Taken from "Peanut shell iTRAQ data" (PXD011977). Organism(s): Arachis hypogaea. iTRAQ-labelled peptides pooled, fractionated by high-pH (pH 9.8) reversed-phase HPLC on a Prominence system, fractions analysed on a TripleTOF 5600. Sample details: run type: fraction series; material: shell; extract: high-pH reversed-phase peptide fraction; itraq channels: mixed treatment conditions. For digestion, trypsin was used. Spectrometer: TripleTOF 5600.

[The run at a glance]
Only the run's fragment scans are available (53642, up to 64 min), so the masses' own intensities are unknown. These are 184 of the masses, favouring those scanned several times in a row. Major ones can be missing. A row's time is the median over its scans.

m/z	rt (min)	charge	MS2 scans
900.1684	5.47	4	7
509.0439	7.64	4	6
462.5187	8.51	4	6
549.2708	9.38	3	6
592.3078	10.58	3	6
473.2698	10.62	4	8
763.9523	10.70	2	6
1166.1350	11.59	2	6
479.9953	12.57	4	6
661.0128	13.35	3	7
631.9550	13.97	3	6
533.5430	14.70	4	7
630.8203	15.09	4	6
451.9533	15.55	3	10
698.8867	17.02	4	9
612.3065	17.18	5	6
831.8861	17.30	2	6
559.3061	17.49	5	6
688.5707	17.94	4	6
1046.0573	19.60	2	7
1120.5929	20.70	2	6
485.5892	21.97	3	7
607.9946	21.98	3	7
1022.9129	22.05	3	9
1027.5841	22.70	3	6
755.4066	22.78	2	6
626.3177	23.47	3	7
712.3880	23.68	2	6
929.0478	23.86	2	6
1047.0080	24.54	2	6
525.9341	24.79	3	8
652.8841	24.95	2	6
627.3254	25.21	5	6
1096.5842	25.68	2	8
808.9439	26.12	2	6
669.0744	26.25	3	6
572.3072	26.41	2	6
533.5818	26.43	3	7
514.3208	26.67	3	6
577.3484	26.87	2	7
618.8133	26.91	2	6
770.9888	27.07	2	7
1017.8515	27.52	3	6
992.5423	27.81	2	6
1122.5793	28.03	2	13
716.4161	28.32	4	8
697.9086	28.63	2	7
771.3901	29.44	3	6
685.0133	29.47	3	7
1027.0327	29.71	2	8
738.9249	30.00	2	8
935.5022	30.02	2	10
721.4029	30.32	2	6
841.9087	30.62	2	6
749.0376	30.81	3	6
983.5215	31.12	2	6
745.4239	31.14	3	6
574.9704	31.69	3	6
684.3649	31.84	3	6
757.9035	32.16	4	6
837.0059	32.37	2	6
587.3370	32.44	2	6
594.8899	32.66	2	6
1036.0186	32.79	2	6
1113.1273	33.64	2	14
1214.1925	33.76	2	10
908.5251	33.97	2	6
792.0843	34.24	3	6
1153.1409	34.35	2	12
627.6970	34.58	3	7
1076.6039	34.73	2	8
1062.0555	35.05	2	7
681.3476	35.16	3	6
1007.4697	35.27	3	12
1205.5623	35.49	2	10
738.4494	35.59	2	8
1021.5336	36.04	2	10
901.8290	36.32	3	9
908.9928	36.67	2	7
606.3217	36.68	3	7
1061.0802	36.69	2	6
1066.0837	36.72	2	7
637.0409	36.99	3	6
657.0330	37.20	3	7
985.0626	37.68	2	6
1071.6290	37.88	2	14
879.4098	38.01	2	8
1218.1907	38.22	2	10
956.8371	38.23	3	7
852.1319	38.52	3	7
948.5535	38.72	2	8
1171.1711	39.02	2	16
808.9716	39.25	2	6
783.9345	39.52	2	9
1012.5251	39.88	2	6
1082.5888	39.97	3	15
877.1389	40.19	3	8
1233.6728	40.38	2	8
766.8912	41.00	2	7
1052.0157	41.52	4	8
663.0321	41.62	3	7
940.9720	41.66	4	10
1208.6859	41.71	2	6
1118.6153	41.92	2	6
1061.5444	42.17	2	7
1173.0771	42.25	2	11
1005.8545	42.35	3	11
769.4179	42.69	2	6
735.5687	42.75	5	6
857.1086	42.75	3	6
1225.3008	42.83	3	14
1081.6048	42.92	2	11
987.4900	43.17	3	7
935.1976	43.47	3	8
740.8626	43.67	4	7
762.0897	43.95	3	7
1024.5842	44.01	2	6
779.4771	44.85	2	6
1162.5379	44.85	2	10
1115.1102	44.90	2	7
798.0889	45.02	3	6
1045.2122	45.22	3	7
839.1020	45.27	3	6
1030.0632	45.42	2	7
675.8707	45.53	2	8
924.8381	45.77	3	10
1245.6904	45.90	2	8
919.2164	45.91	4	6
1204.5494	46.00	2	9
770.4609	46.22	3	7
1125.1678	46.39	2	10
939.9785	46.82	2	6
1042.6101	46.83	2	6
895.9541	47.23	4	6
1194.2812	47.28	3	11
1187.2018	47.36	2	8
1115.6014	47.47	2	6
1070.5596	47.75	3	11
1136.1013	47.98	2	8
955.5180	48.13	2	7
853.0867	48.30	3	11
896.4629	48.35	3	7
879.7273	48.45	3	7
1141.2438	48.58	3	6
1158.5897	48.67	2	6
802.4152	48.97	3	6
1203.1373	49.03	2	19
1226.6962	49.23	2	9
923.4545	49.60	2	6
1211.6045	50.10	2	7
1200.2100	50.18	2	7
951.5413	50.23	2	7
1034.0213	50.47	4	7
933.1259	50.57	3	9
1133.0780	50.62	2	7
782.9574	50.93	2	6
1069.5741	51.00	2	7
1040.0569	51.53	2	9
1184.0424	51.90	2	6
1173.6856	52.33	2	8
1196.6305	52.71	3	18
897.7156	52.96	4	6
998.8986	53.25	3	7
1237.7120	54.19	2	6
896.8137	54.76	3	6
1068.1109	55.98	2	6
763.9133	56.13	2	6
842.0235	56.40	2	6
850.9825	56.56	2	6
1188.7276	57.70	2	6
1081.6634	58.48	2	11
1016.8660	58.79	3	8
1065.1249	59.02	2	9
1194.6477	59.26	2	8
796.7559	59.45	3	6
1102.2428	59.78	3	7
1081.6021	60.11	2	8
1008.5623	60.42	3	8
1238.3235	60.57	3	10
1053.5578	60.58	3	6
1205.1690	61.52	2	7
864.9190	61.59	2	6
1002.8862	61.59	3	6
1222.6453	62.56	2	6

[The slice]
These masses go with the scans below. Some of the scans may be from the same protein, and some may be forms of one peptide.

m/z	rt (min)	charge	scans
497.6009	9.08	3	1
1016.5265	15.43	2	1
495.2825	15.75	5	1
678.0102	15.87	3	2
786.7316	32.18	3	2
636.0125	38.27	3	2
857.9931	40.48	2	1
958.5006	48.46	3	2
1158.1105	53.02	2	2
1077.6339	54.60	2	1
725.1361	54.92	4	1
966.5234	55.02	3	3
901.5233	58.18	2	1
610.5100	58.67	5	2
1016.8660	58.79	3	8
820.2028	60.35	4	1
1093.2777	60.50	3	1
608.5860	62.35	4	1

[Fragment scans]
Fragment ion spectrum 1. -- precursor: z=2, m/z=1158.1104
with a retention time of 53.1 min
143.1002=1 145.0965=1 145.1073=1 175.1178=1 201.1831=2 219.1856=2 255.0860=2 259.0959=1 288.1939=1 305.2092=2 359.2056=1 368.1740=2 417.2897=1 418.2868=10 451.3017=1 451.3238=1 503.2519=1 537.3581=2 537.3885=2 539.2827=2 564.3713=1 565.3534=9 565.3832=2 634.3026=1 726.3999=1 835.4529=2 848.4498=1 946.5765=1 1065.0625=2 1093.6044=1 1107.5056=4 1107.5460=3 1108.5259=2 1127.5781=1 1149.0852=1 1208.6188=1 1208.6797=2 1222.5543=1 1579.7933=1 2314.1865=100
Best hit: (itraq8)-LFPLGNFDGAMITMGSSPR (0.90)
From: BAHD acyltransferase DCR (Ahy_A02g006835, A0A445EBJ7)
Fragment matches:
175.12	y1
359.21	y3
503.25	y5
634.30	y6
848.45	y8
946.58	b6
1107.55	y11
1149.09	parent-H2O²⁺
1208.68	b8
1222.55	y12

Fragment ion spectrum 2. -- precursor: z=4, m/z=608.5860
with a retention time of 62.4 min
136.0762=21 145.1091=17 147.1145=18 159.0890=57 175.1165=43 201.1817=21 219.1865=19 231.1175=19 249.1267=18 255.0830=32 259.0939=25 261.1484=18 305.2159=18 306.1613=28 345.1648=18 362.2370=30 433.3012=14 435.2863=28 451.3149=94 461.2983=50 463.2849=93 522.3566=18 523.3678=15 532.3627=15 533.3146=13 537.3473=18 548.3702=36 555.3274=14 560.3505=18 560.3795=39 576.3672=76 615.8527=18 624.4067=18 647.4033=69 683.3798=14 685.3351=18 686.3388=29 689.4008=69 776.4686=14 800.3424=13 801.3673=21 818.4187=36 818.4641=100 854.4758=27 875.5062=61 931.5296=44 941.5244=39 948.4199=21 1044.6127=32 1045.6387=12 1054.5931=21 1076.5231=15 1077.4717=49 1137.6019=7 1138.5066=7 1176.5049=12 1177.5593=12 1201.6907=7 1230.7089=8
Best hit: (itraq8)-GVVEELLWFISGSTSAK(itraq8) (0.99)
From: Bifunctional dihydrofolate reductase-thymidylate synthase (Ahy_B03g068074, A0A445A8S9)
Fragment matches:
159.09	imm W
362.24	b1
433.30	a2
451.31	y1
461.30	b2
522.36	y2
560.38	b3
689.40	b4
818.46	b5
854.48	y6
931.53	b6
941.52	y7
1044.61	b7
1054.59	y8
1201.69	y9
1230.71	b8

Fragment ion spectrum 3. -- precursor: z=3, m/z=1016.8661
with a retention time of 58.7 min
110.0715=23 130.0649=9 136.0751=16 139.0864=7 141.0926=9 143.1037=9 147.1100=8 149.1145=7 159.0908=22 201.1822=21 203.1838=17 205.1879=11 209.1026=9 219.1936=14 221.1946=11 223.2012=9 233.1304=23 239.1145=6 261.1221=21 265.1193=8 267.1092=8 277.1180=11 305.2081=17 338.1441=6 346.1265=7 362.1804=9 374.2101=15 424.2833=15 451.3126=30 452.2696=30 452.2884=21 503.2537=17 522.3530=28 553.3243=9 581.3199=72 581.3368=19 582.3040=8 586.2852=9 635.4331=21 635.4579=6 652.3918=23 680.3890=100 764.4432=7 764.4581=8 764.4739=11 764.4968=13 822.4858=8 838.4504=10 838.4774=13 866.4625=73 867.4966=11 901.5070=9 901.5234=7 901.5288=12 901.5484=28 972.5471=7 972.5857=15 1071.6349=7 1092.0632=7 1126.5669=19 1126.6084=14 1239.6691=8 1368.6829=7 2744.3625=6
Best hit: (itraq8)-FEVWPYLETYTEDVAHELAK(itraq8) (0.99)
From: Sucrose synthase (Ahy_A01g001757, A0A445EPP4)
Fragment matches:
110.07	imm H
136.08	imm Y
159.09	imm W
209.10	internal AH
239.11	internal HE-CO
261.12	internal PY
265.12	internal TY
267.11	internal HE
338.14	internal AHE
424.28	a1
451.31	y1
452.29	b1
522.35	y2
553.32	a2
581.32	b2
635.43	y3
652.39	a3
680.39	b3
764.47	y4
838.48	a4
866.46	b4
901.55	y5
972.59	y6
1071.63	y7
1092.06	y16²⁺
1126.57	b6
1239.67	b7
1368.68	b8

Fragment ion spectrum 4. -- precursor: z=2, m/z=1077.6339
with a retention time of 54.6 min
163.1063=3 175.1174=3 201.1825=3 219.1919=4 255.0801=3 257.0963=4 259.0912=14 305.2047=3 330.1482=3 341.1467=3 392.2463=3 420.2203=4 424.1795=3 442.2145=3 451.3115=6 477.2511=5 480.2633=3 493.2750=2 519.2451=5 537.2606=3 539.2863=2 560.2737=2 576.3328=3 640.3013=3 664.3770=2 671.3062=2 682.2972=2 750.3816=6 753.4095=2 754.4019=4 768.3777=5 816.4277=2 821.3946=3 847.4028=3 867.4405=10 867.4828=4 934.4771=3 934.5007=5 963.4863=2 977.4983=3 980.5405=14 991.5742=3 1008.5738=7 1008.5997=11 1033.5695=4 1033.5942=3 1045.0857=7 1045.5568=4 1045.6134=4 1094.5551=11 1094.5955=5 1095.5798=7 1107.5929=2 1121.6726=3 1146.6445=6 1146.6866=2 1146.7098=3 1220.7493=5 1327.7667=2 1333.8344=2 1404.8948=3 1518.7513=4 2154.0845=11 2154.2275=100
Best hit: (itraq8)-STQEAIVLPPWVALAVR (0.85)
From: Sucrose synthase (Ahy_A01g001757, A0A445EPP4)
Fragment matches:
175.12	y1
392.25	b1
750.38	b4
934.50	b6
991.57	y9-NH3
1008.60	y9
1033.59	b7
1121.67	y10
1146.69	b8
1220.75	y11
1333.83	y12
1404.89	y13

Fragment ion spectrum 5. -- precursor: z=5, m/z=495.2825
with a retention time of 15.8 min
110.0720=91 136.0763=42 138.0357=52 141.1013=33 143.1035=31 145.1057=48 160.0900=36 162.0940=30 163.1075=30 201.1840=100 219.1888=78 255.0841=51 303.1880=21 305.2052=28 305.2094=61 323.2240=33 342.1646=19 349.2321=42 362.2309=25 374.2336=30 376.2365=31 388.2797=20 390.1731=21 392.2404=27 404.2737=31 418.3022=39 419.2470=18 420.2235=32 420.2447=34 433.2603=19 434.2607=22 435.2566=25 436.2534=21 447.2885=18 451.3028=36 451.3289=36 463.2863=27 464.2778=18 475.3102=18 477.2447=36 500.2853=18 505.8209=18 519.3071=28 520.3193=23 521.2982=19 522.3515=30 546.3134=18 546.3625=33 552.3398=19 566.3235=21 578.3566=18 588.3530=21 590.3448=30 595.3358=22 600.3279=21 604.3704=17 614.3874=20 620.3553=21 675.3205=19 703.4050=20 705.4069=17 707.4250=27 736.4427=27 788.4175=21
Best hit: no peptide assigned

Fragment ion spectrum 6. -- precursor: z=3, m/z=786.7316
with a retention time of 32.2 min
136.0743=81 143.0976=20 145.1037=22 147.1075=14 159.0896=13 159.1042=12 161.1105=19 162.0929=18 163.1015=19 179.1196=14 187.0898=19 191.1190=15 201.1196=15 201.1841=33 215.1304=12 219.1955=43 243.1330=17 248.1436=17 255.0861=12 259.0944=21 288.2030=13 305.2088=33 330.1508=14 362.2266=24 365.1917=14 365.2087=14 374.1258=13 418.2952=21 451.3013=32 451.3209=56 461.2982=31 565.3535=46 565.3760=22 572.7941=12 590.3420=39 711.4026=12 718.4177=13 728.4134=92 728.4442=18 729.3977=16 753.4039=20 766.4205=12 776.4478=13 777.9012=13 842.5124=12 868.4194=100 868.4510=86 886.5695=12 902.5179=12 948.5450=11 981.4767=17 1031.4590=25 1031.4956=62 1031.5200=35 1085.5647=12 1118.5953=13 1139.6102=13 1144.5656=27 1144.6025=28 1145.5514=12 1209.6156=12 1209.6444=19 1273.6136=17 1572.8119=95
Best hit: (itraq8)-GVEYDYIEEDIYNK(itraq8) (0.99)
From: glutathione transferase (Ahy_B10g106563, A0A444XBF2)
Fragment matches:
136.07	imm Y
305.21	whole tag
362.23	b1
451.32	y1
461.30	b2
565.35	y2
590.34	b3
711.40	y3-NH3
728.41	y3
753.40	b4
868.42	b5
1031.50	b6
1085.56	y6
1144.57	b7
1273.61	b8

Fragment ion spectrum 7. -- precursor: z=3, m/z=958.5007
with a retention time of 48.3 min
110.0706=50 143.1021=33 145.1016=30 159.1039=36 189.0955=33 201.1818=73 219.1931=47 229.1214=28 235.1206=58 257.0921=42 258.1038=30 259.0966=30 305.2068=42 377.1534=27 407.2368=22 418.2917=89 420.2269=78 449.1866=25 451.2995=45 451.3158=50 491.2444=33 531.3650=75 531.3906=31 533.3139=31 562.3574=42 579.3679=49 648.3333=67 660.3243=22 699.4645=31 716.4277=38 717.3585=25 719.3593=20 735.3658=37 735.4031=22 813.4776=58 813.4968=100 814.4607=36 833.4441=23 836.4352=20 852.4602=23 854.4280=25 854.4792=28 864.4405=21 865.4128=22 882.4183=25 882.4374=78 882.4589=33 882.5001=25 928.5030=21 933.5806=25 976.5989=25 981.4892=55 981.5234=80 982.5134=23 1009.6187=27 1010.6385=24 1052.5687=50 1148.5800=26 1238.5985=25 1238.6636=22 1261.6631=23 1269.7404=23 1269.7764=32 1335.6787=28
Best hit: (itraq8)-DIDSFVAADFNLIGYDPHQK(itraq8) (0.99)
From: Bifunctional dihydrofolate reductase-thymidylate synthase (Ahy_B03g068074, A0A445A8S9)
Fragment matches:
110.07	imm H
258.10	internal AAD
305.21	whole tag
407.24	y4²⁺
420.23	b1
451.32	y1
533.31	b2
562.36	y2-NH3
579.37	y2
648.33	b3
716.43	y3
717.36	b4-H2O
735.37	b4
813.50	y4
864.44	b5-H2O
882.46	b5
928.50	y5
981.52	b6
1052.57	b7
1148.58	y7
1238.60	b9
1261.66	y8

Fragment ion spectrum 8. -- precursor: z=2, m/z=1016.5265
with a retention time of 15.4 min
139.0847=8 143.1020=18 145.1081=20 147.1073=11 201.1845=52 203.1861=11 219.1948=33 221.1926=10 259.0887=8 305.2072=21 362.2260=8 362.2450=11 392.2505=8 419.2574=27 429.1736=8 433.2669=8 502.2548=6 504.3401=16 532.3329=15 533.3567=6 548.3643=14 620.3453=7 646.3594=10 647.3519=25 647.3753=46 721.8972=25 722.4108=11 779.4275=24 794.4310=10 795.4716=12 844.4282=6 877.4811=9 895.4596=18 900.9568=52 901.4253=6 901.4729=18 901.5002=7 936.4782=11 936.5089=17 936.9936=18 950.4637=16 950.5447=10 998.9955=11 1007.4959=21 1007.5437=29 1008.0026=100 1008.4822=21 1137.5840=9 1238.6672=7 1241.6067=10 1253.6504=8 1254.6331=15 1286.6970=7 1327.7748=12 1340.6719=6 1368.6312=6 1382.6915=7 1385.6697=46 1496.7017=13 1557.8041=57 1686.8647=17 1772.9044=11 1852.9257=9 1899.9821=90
Best hit: (itraq8)-GGLDFTK(itraq8)DDENVN (0.99)
From: Ribulose bisphosphate carboxylase large chain (Ahy_B02g059664, A0A445AH34)
Fragment matches:
362.23	b1
419.26	b2
504.34	a3
532.33	b3
647.38	b4
721.90	b8²⁺
779.43	b9²⁺
794.43	b5
877.48	b6-H2O
900.96	b11²⁺
1007.50	parent-H2O²⁺
1008.00	parent-NH3²⁺
1137.58	y7
1327.77	b7
1368.63	y9-NH3
1385.67	y9
1557.80	b9
1686.86	b10
1899.98	b12

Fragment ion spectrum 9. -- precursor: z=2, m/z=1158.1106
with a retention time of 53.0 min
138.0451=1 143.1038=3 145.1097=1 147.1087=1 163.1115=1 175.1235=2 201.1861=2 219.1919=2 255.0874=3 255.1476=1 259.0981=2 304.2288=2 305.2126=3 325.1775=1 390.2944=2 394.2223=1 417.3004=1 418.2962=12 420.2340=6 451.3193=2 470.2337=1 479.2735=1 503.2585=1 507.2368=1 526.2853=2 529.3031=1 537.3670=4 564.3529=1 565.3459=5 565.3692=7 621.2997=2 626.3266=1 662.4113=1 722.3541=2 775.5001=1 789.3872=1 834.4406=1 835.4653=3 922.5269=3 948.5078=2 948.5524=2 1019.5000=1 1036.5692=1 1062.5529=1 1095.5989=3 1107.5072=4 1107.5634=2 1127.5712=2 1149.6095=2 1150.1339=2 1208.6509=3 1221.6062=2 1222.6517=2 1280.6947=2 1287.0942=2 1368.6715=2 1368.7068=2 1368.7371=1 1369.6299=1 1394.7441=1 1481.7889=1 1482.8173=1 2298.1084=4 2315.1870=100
Best hit: (itraq8)-LFPLGNFDGAMITMGSSPR (0.90)
From: BAHD acyltransferase DCR (Ahy_A02g006835, A0A445EBJ7)
Fragment matches:
255.15	y2-NH3
305.21	whole tag
390.29	a1
418.30	b1
503.26	y5
537.37	a2
565.37	b2
662.41	b3
775.50	b4
1107.51	y11
1208.65	b8
1369.63	y13
2315.19	parent

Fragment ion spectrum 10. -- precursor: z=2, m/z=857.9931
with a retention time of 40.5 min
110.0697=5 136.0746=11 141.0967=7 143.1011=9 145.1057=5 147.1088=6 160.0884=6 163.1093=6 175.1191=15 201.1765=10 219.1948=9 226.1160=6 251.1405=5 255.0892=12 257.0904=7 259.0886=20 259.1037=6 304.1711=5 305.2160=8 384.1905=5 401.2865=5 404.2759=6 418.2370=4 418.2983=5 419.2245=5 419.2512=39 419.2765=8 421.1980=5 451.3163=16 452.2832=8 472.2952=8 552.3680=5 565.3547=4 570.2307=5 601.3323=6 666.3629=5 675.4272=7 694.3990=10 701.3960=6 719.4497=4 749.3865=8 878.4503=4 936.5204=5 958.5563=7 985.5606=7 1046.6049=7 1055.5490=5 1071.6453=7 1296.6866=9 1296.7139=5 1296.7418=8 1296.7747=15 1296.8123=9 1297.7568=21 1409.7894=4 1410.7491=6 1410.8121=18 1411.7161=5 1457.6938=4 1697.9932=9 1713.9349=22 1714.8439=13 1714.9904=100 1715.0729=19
Best hit: (itraq8)-NPQLEVVTELIR (0.99)
From: Large ribosomal subunit protein mL43 (Ahy_A01g000247, A0A445EJL6)
Fragment matches:
175.12	y1
401.29	y3
419.25	b1
958.56	y8
985.56	b6
1071.65	y9
1296.71	b9-H2O
1296.74	y11
1409.79	b10-H2O
1714.99	parent

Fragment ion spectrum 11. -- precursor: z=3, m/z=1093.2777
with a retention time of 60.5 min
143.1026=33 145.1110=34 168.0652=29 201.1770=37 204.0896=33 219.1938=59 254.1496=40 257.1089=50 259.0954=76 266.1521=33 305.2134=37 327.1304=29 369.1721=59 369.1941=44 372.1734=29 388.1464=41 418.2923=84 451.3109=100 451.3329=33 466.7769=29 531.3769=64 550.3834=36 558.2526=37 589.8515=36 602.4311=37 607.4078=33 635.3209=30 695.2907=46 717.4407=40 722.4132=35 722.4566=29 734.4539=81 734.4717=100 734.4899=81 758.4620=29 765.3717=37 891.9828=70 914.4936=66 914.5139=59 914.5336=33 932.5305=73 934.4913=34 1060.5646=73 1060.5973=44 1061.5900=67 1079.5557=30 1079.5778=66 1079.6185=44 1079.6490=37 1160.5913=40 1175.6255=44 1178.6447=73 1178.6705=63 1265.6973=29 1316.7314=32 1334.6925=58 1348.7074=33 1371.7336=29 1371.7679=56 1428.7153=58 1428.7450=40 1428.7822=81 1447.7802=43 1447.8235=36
Best hit: (itraq8)-LLADQSFVSSILASLPGVDPNDPSVK(itraq8) (0.99)
From: 26S proteasome non-ATPase regulatory subunit 4 homolog (Ahy_A01g003961, A0A445EUE2)
Fragment matches:
254.15	internal PGV
305.21	whole tag
327.13	internal DPN
369.17	internal PGVD
418.29	b1
451.31	y1
531.38	b2
550.38	y2
717.44	b4
734.47	y4
914.53	b6-H2O
932.53	b6
1060.60	y7
1061.59	b7-H2O
1079.62	b7
1175.63	y8
1178.67	b8
1265.70	b9
1334.69	b10-H2O
1428.75	y11
1447.82	b11-H2O

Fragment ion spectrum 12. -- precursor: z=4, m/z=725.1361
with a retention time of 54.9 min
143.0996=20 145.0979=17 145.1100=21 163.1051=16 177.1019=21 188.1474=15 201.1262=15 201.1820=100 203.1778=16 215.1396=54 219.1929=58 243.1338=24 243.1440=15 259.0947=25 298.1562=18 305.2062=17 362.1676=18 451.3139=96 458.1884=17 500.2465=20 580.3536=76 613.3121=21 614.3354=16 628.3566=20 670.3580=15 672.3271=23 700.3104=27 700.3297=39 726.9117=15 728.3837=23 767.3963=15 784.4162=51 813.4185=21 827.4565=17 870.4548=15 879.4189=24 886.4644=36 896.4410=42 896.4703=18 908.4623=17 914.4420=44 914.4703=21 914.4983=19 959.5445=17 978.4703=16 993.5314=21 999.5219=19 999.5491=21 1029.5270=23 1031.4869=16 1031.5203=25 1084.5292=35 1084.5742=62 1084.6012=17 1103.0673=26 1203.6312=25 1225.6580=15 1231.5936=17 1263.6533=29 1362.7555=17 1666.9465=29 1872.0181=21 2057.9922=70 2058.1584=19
Best hit: LEGERDITLGFVDLLRDDFIEK(itraq8) (0.99)
From: Ribulose bisphosphate carboxylase large chain (Ahy_B02g059664, A0A445AH34)
Fragment matches:
215.14	a2
243.13	b2
451.31	y1
500.25	internal LRDD
580.35	y2
700.33	b6
726.91	y9²⁺
813.42	b7
827.46	b15-H2O²⁺
886.46	a8
896.44	b8-H2O
914.47	b8
914.50	b16²⁺
1029.53	b18²⁺
1084.57	b10
1103.07	b19²⁺
1666.95	y11

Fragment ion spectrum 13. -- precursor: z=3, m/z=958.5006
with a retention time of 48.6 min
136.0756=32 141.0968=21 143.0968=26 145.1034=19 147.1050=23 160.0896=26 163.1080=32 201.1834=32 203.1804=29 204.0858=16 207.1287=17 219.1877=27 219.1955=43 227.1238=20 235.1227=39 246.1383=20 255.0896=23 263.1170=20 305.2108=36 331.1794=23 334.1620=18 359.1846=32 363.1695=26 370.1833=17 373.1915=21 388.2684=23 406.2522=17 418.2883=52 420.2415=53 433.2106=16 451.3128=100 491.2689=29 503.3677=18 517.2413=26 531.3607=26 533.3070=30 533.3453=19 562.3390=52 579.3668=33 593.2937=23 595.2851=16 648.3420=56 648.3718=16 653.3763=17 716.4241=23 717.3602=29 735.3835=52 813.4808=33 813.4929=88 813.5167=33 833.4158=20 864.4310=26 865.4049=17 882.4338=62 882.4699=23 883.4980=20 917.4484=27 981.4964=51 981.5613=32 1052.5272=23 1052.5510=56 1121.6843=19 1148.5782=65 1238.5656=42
The same precursor as scan 7 and at about the same time. Recurring here: scan 7's b3, b4, b7, y1, y2, y3, y4 and y7.
Best hit: (itraq8)-DIDSFVAADFNLIGYDPHQK(itraq8) (0.99)
From: Bifunctional dihydrofolate reductase-thymidylate synthase (Ahy_B03g068074, A0A445A8S9)
Fragment matches:
136.08	imm Y
305.21	whole tag
420.24	b1
451.31	y1
533.31	b2
562.34	y2-NH3
579.37	y2
648.34	b3
716.42	y3
717.36	b4-H2O
735.38	b4
813.49	y4
864.43	b5-H2O
882.43	b5
981.50	b6
1052.55	b7
1148.58	y7

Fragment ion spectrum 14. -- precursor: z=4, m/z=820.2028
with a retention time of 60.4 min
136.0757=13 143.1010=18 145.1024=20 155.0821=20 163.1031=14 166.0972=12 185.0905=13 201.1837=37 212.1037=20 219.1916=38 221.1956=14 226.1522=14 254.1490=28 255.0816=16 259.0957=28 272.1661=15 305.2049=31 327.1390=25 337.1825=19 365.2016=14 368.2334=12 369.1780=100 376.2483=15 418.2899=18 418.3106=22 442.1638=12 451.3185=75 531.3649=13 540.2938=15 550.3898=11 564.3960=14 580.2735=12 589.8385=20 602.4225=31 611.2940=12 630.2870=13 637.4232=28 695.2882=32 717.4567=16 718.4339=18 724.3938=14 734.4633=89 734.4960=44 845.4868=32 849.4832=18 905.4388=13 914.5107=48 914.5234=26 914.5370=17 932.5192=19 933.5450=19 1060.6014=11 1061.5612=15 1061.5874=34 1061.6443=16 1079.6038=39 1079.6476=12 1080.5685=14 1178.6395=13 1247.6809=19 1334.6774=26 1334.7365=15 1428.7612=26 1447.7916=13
Same neutral mass as scan 11, in a different charge state and at about the same time. Shared peaks include scan 11's b4, b6, b7, y1, y2, y4, y7 and y11.
Best hit: (itraq8)-LLADQSFVSSILASLPGVDPNDPSVK(itraq8) (0.99)
From: 26S proteasome non-ATPase regulatory subunit 4 homolog (Ahy_A01g003961, A0A445EUE2)
Fragment matches:
254.15	internal PGV
369.18	internal PGVD
418.29	b1
451.32	y1
550.39	y2
580.27	internal PGVDPN
602.42	b3
637.42	y3
717.46	b4
734.46	y4
845.49	b5
849.48	y5
914.52	b6-H2O
932.52	b6
1060.60	y7
1061.59	b7-H2O
1079.60	b7
1247.68	b9-H2O
1334.74	b10-H2O
1428.76	y11
1447.79	b11-H2O

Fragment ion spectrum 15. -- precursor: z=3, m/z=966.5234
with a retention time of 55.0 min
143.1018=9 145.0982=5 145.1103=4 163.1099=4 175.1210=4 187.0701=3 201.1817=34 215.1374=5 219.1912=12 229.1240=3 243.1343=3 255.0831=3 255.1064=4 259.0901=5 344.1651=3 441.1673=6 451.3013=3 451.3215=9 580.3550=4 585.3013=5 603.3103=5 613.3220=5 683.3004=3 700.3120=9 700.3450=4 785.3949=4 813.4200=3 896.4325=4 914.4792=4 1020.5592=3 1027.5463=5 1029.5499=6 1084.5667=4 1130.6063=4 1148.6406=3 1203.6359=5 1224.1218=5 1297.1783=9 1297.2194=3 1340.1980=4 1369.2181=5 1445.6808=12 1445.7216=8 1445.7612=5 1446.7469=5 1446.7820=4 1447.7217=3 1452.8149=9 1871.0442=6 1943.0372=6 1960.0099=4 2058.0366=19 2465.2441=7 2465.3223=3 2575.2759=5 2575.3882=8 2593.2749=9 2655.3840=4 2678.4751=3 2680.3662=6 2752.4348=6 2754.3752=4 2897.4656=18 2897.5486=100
Same neutral mass as scan 12, in a different charge state and at about the same time. Recurring here: that scan's b2, b7, b10, y1 and y2.
Best hit: LEGERDITLGFVDLLRDDFIEK(itraq8) (0.90)
From: Ribulose bisphosphate carboxylase large chain (Ahy_B02g059664, A0A445AH34)
Fragment matches:
215.14	a2
243.13	b2
451.32	y1
580.36	y2
585.30	b5
683.30	b6-NH3
813.42	b7
896.43	b8-H2O
1027.55	b9
1084.57	b10
1148.64	y17-NH3²⁺
1224.12	b21²⁺
1445.72	b13
1452.81	y9
1871.04	y13
1943.04	b17
2058.04	b18
2655.38	y20
2897.55	parent

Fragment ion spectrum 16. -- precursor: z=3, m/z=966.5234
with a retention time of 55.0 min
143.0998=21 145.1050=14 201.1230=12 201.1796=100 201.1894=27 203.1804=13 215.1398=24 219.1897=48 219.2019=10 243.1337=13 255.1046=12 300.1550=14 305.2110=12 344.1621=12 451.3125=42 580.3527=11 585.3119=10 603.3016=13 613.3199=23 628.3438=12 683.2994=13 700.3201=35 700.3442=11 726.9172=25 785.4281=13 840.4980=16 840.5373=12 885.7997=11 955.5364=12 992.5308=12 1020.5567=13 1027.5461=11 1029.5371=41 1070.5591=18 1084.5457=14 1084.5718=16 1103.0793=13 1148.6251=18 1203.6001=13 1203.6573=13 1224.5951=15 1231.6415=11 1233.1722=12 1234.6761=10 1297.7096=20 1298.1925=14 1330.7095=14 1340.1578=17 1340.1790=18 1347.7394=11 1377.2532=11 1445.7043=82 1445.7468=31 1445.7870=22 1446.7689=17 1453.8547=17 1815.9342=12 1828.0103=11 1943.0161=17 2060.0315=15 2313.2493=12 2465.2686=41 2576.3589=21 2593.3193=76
The same precursor as scan 15 and at about the same time. The peaks in common include that scan's b2, b9, b10, b13, b17, y1 and y2.
Best hit: LEGERDITLGFVDLLRDDFIEK(itraq8) (0.99)
From: Ribulose bisphosphate carboxylase large chain (Ahy_B02g059664, A0A445AH34)
Fragment matches:
215.14	a2
243.13	b2
300.16	b3
305.21	whole tag
451.31	y1
580.35	y2
683.30	b6-NH3
700.32	b6
726.92	y9²⁺
840.50	y4
955.54	y5
1027.55	b9
1029.54	b18²⁺
1070.56	y6
1084.57	b10
1103.08	b19²⁺
1148.63	y17-NH3²⁺
1231.64	b11
1330.71	b12
1445.75	b13
1828.01	b16
1943.02	b17
2313.25	y17

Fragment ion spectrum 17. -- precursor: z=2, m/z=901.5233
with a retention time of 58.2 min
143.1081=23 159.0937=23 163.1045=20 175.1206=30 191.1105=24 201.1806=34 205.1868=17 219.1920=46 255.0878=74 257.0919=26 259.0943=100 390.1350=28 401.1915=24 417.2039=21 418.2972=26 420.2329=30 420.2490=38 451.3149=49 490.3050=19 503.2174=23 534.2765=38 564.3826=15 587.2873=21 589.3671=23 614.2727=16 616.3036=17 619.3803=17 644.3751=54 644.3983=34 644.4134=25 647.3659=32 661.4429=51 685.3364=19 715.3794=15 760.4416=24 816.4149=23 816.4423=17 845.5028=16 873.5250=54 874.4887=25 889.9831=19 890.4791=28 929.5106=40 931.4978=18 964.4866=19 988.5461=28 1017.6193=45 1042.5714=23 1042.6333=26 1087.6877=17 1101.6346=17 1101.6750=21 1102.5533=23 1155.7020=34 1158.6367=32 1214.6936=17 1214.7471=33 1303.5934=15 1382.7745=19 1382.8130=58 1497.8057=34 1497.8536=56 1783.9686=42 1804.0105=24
Best hit: (itraq8)-DNLLILGDWLGLR (0.99)
From: PORR domain-containing protein (Ahy_A05g021756, A0A445CYD8)
Fragment matches:
159.09	imm W
175.12	y1
420.23	b1
534.28	b2
619.38	a3
644.40	y5
647.37	b3
760.44	b4
816.44	y7
873.53	b5
929.51	y8
1155.70	y10
1382.81	y12
1497.81	b11-NH3

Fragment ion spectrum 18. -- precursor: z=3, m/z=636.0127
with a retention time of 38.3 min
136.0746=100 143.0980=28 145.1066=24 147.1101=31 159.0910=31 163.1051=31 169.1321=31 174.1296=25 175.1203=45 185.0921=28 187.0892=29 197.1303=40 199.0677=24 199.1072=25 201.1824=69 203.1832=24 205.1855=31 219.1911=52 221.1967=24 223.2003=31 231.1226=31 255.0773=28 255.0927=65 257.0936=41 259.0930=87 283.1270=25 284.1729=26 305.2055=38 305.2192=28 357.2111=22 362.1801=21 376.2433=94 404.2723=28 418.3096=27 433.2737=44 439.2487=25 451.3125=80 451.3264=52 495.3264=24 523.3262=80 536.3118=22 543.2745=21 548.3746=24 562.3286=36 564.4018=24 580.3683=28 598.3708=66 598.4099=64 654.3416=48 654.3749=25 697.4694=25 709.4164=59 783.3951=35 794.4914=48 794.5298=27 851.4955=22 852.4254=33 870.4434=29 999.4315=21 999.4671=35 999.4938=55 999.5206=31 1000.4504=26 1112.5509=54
Best hit: (itraq8)-AFMESELPVFK(itraq8) (0.85)
From: Large ribosomal subunit protein mL43 (Ahy_A01g000247, A0A445EJL6)
Fragment matches:
376.24	b1
439.25	internal ELPV
451.31	y1
495.33	a2
523.33	b2
562.33	y7²⁺
580.37	y2-H2O
598.37	y2
654.34	b3
783.40	b4
794.49	y4
852.43	b5-H2O
870.44	b5
999.47	b6
1112.55	b7

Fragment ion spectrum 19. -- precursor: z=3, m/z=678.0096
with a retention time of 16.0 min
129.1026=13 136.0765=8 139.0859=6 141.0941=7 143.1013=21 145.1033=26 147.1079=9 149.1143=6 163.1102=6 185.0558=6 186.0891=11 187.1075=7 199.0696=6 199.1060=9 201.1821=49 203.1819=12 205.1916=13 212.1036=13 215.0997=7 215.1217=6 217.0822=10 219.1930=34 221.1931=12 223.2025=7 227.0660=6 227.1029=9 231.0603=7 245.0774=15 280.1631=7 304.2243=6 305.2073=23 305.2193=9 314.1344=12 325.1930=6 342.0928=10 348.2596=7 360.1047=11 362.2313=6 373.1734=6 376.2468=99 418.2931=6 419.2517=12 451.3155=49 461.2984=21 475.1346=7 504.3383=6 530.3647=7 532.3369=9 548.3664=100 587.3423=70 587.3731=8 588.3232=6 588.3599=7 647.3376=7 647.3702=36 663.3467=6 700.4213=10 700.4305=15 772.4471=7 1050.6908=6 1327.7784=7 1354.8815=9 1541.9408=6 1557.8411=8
Same neutral mass as scan 8, in a different charge state. Recurring here: that scan's b1, b2, b3, b4 and b7.
Best hit: (itraq8)-GGLDFTK(itraq8)DDENVN (0.60)
From: Ribulose bisphosphate carboxylase large chain (Ahy_B02g059664, A0A445AH34), if the peptide is right
Fragment matches:
215.10	y2-NH3
362.23	b1
419.25	b2
504.34	a3
532.34	b3
647.37	b4
1327.78	b7
1557.84	b9

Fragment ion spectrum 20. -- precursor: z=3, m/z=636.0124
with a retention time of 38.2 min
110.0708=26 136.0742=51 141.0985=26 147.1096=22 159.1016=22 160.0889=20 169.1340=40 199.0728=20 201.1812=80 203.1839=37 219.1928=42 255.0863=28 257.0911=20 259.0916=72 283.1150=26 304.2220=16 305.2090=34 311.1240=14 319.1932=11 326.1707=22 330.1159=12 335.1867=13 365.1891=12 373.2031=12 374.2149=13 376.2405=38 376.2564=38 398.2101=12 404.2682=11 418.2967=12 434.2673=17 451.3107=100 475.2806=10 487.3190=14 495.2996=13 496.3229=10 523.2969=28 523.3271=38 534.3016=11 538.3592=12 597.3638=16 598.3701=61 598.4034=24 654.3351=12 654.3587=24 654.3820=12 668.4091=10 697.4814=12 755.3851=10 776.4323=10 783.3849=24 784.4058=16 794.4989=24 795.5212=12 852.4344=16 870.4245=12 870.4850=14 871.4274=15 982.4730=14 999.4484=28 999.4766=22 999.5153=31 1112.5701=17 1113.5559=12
Same precursor as scan 18 and at about the same time. Shared peaks include scan 18's b2, b5, b6, b7, y1 and y4.
Best hit: (itraq8)-AFMESELPVFK(itraq8) (0.70)
From: Large ribosomal subunit protein mL43 (Ahy_A01g000247, A0A445EJL6), if the peptide is right
Fragment matches:
376.26	b1
451.31	y1
523.33	b2
654.36	b3
794.50	y4
852.43	b5-H2O
870.42	b5
999.48	b6
1112.57	b7

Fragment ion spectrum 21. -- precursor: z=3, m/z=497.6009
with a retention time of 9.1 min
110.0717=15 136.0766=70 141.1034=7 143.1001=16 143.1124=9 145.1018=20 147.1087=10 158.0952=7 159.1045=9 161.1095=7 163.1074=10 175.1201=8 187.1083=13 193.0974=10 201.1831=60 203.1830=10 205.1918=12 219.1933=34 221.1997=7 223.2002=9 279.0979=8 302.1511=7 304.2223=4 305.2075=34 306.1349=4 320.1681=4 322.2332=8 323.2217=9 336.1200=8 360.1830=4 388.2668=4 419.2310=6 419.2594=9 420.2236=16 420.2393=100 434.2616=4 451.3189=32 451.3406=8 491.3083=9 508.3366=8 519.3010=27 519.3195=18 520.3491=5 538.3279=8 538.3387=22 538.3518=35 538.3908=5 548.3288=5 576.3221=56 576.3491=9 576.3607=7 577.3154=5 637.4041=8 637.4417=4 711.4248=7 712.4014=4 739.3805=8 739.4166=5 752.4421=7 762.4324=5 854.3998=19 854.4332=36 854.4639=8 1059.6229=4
Best hit: (itraq8)-DVGYDVSK(itraq8) (0.99)
From: Lipocalin/cytosolic fatty-acid binding domain-containing protein (Ahy_A01g001344, A0A445EMX2)
Fragment matches:
136.08	imm Y
187.11	internal VS
279.10	internal YD
336.12	internal GYD
420.24	b1
451.32	y1
491.31	a2
519.30	b2
520.35	y2-H2O
538.35	y2
548.33	a3
576.32	b3
739.38	b4
752.44	y4
854.43	b5

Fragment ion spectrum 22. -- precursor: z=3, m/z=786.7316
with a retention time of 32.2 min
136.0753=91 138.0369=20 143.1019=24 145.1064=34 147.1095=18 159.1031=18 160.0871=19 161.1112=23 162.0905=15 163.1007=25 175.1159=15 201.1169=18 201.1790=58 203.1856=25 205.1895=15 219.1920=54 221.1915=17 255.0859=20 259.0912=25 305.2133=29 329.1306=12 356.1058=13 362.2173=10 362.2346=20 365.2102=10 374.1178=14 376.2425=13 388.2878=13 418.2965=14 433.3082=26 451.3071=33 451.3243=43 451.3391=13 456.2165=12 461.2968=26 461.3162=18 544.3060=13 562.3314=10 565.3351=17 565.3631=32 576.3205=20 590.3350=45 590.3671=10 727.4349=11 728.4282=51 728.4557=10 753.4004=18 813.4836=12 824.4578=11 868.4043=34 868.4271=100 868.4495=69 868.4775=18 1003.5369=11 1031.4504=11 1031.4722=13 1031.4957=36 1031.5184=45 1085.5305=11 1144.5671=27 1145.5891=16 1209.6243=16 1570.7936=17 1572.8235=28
The same precursor as scan 6 and at about the same time. Shared peaks include scan 6's b3, b4, b5, b6, b7, y1, y2 and y3.
Best hit: (itraq8)-GVEYDYIEEDIYNK(itraq8) (0.99)
From: glutathione transferase (Ahy_B10g106563, A0A444XBF2)
Fragment matches:
136.08	imm Y
305.21	whole tag
356.11	internal EED-H2O
362.23	b1
374.12	internal EED
433.31	a2
451.32	y1
461.30	b2
565.36	y2
590.34	b3
728.43	y3
753.40	b4
868.43	b5
1031.50	b6
1144.57	b7

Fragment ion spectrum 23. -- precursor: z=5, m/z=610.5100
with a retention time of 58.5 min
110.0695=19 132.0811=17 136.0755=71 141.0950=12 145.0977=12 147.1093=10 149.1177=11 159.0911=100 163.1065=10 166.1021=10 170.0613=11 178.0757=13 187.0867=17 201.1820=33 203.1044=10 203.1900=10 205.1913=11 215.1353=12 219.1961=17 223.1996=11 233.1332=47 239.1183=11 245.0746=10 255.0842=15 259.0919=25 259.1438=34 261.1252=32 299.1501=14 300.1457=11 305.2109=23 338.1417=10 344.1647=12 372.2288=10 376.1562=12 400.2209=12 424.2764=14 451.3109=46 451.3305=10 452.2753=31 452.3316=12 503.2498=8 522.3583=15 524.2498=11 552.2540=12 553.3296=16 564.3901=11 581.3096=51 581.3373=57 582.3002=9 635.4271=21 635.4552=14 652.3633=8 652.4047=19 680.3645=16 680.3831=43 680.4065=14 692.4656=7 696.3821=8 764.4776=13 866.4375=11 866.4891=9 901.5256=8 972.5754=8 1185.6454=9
The same neutral mass as scan 3, at another charge and at about the same time. The peaks in common include that scan's b2, b3, y1, y2, y3, y4 and y6.
Best hit: (itraq8)-FEVWPYLETYTEDVAHELAK(itraq8) (0.90)
From: Sucrose synthase (Ahy_A01g001757, A0A445EPP4)
Fragment matches:
110.07	imm H
136.08	imm Y
159.09	imm W
305.21	whole tag
338.14	internal AHE
424.28	a1
451.31	y1
452.28	b1
522.36	y2
553.33	a2
581.31	b2
635.43	y3
652.40	a3
680.38	b3
764.48	y4
866.44	y19³⁺
901.53	y5
972.58	y6

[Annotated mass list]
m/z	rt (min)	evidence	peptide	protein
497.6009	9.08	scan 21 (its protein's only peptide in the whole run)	(itraq8)-DVGYDVSK(itraq8)	Lipocalin/cytosolic fatty-acid binding domain-containing protein (A0A445EMX2) (rests on one peptide)
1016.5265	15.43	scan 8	(itraq8)-GGLDFTK(itraq8)DDENVN	Ribulose bisphosphate carboxylase large chain (A0A445AH34)
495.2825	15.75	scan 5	unlabelled	-
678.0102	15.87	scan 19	(itraq8)-GGLDFTK(itraq8)DDENVN (uncertain)	Ribulose bisphosphate carboxylase large chain (A0A445AH34), if the peptide is right
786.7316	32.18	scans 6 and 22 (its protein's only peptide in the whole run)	(itraq8)-GVEYDYIEEDIYNK(itraq8)	glutathione transferase (A0A444XBF2) (rests on one peptide)
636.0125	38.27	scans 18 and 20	(itraq8)-AFMESELPVFK(itraq8)	Large ribosomal subunit protein mL43 (A0A445EJL6)
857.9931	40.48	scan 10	(itraq8)-NPQLEVVTELIR	Large ribosomal subunit protein mL43 (A0A445EJL6)
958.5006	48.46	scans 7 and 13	(itraq8)-DIDSFVAADFNLIGYDPHQK(itraq8)	Bifunctional dihydrofolate reductase-thymidylate synthase (A0A445A8S9)
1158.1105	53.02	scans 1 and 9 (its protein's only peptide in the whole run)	(itraq8)-LFPLGNFDGAMITMGSSPR	BAHD acyltransferase DCR (A0A445EBJ7) (rests on one peptide)
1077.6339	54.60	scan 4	(itraq8)-STQEAIVLPPWVALAVR	Sucrose synthase (A0A445EPP4)
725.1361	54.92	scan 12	LEGERDITLGFVDLLRDDFIEK(itraq8)	Ribulose bisphosphate carboxylase large chain (A0A445AH34)
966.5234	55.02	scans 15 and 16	LEGERDITLGFVDLLRDDFIEK(itraq8)	Ribulose bisphosphate carboxylase large chain (A0A445AH34)
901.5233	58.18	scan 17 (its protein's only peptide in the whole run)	(itraq8)-DNLLILGDWLGLR	PORR domain-containing protein (A0A445CYD8) (rests on one peptide)
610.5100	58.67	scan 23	(itraq8)-FEVWPYLETYTEDVAHELAK(itraq8)	Sucrose synthase (A0A445EPP4)
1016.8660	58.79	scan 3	(itraq8)-FEVWPYLETYTEDVAHELAK(itraq8)	Sucrose synthase (A0A445EPP4)
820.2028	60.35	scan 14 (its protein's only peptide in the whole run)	(itraq8)-LLADQSFVSSILASLPGVDPNDPSVK(itraq8)	26S proteasome non-ATPase regulatory subunit 4 homolog (A0A445EUE2) (rests on one peptide)
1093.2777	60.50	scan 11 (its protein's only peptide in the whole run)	(itraq8)-LLADQSFVSSILASLPGVDPNDPSVK(itraq8)	26S proteasome non-ATPase regulatory subunit 4 homolog (A0A445EUE2) (rests on one peptide)
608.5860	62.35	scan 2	(itraq8)-GVVEELLWFISGSTSAK(itraq8)	Bifunctional dihydrofolate reductase-thymidylate synthase (A0A445A8S9)

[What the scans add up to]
- Scans 2, 7 and 13: 2 peptides of Bifunctional dihydrofolate reductase-thymidylate synthase (Ahy_B03g068074, A0A445A8S9). These scans cover residues 301-317 and 505-524 of its 531 residues.
- Scans 3, 4 and 23: 2 peptides of Sucrose synthase (Ahy_A01g001757, A0A445EPP4). These scans cover residues 73-89 and 381-400 of its 806 residues.
- Scans 8, 12, 15 and 16: 2 peptides of Ribulose bisphosphate carboxylase large chain (Ahy_B02g059664, A0A445AH34). These scans cover residues 202-214 and 342-363 of its 482 residues. Scan 19 may belong here too.
- Scans 10 and 18: 2 peptides of Large ribosomal subunit protein mL43 (Ahy_A01g000247, A0A445EJL6). These scans cover residues 28-38 and 41-52 of its 148 residues. Scan 20 may belong here too.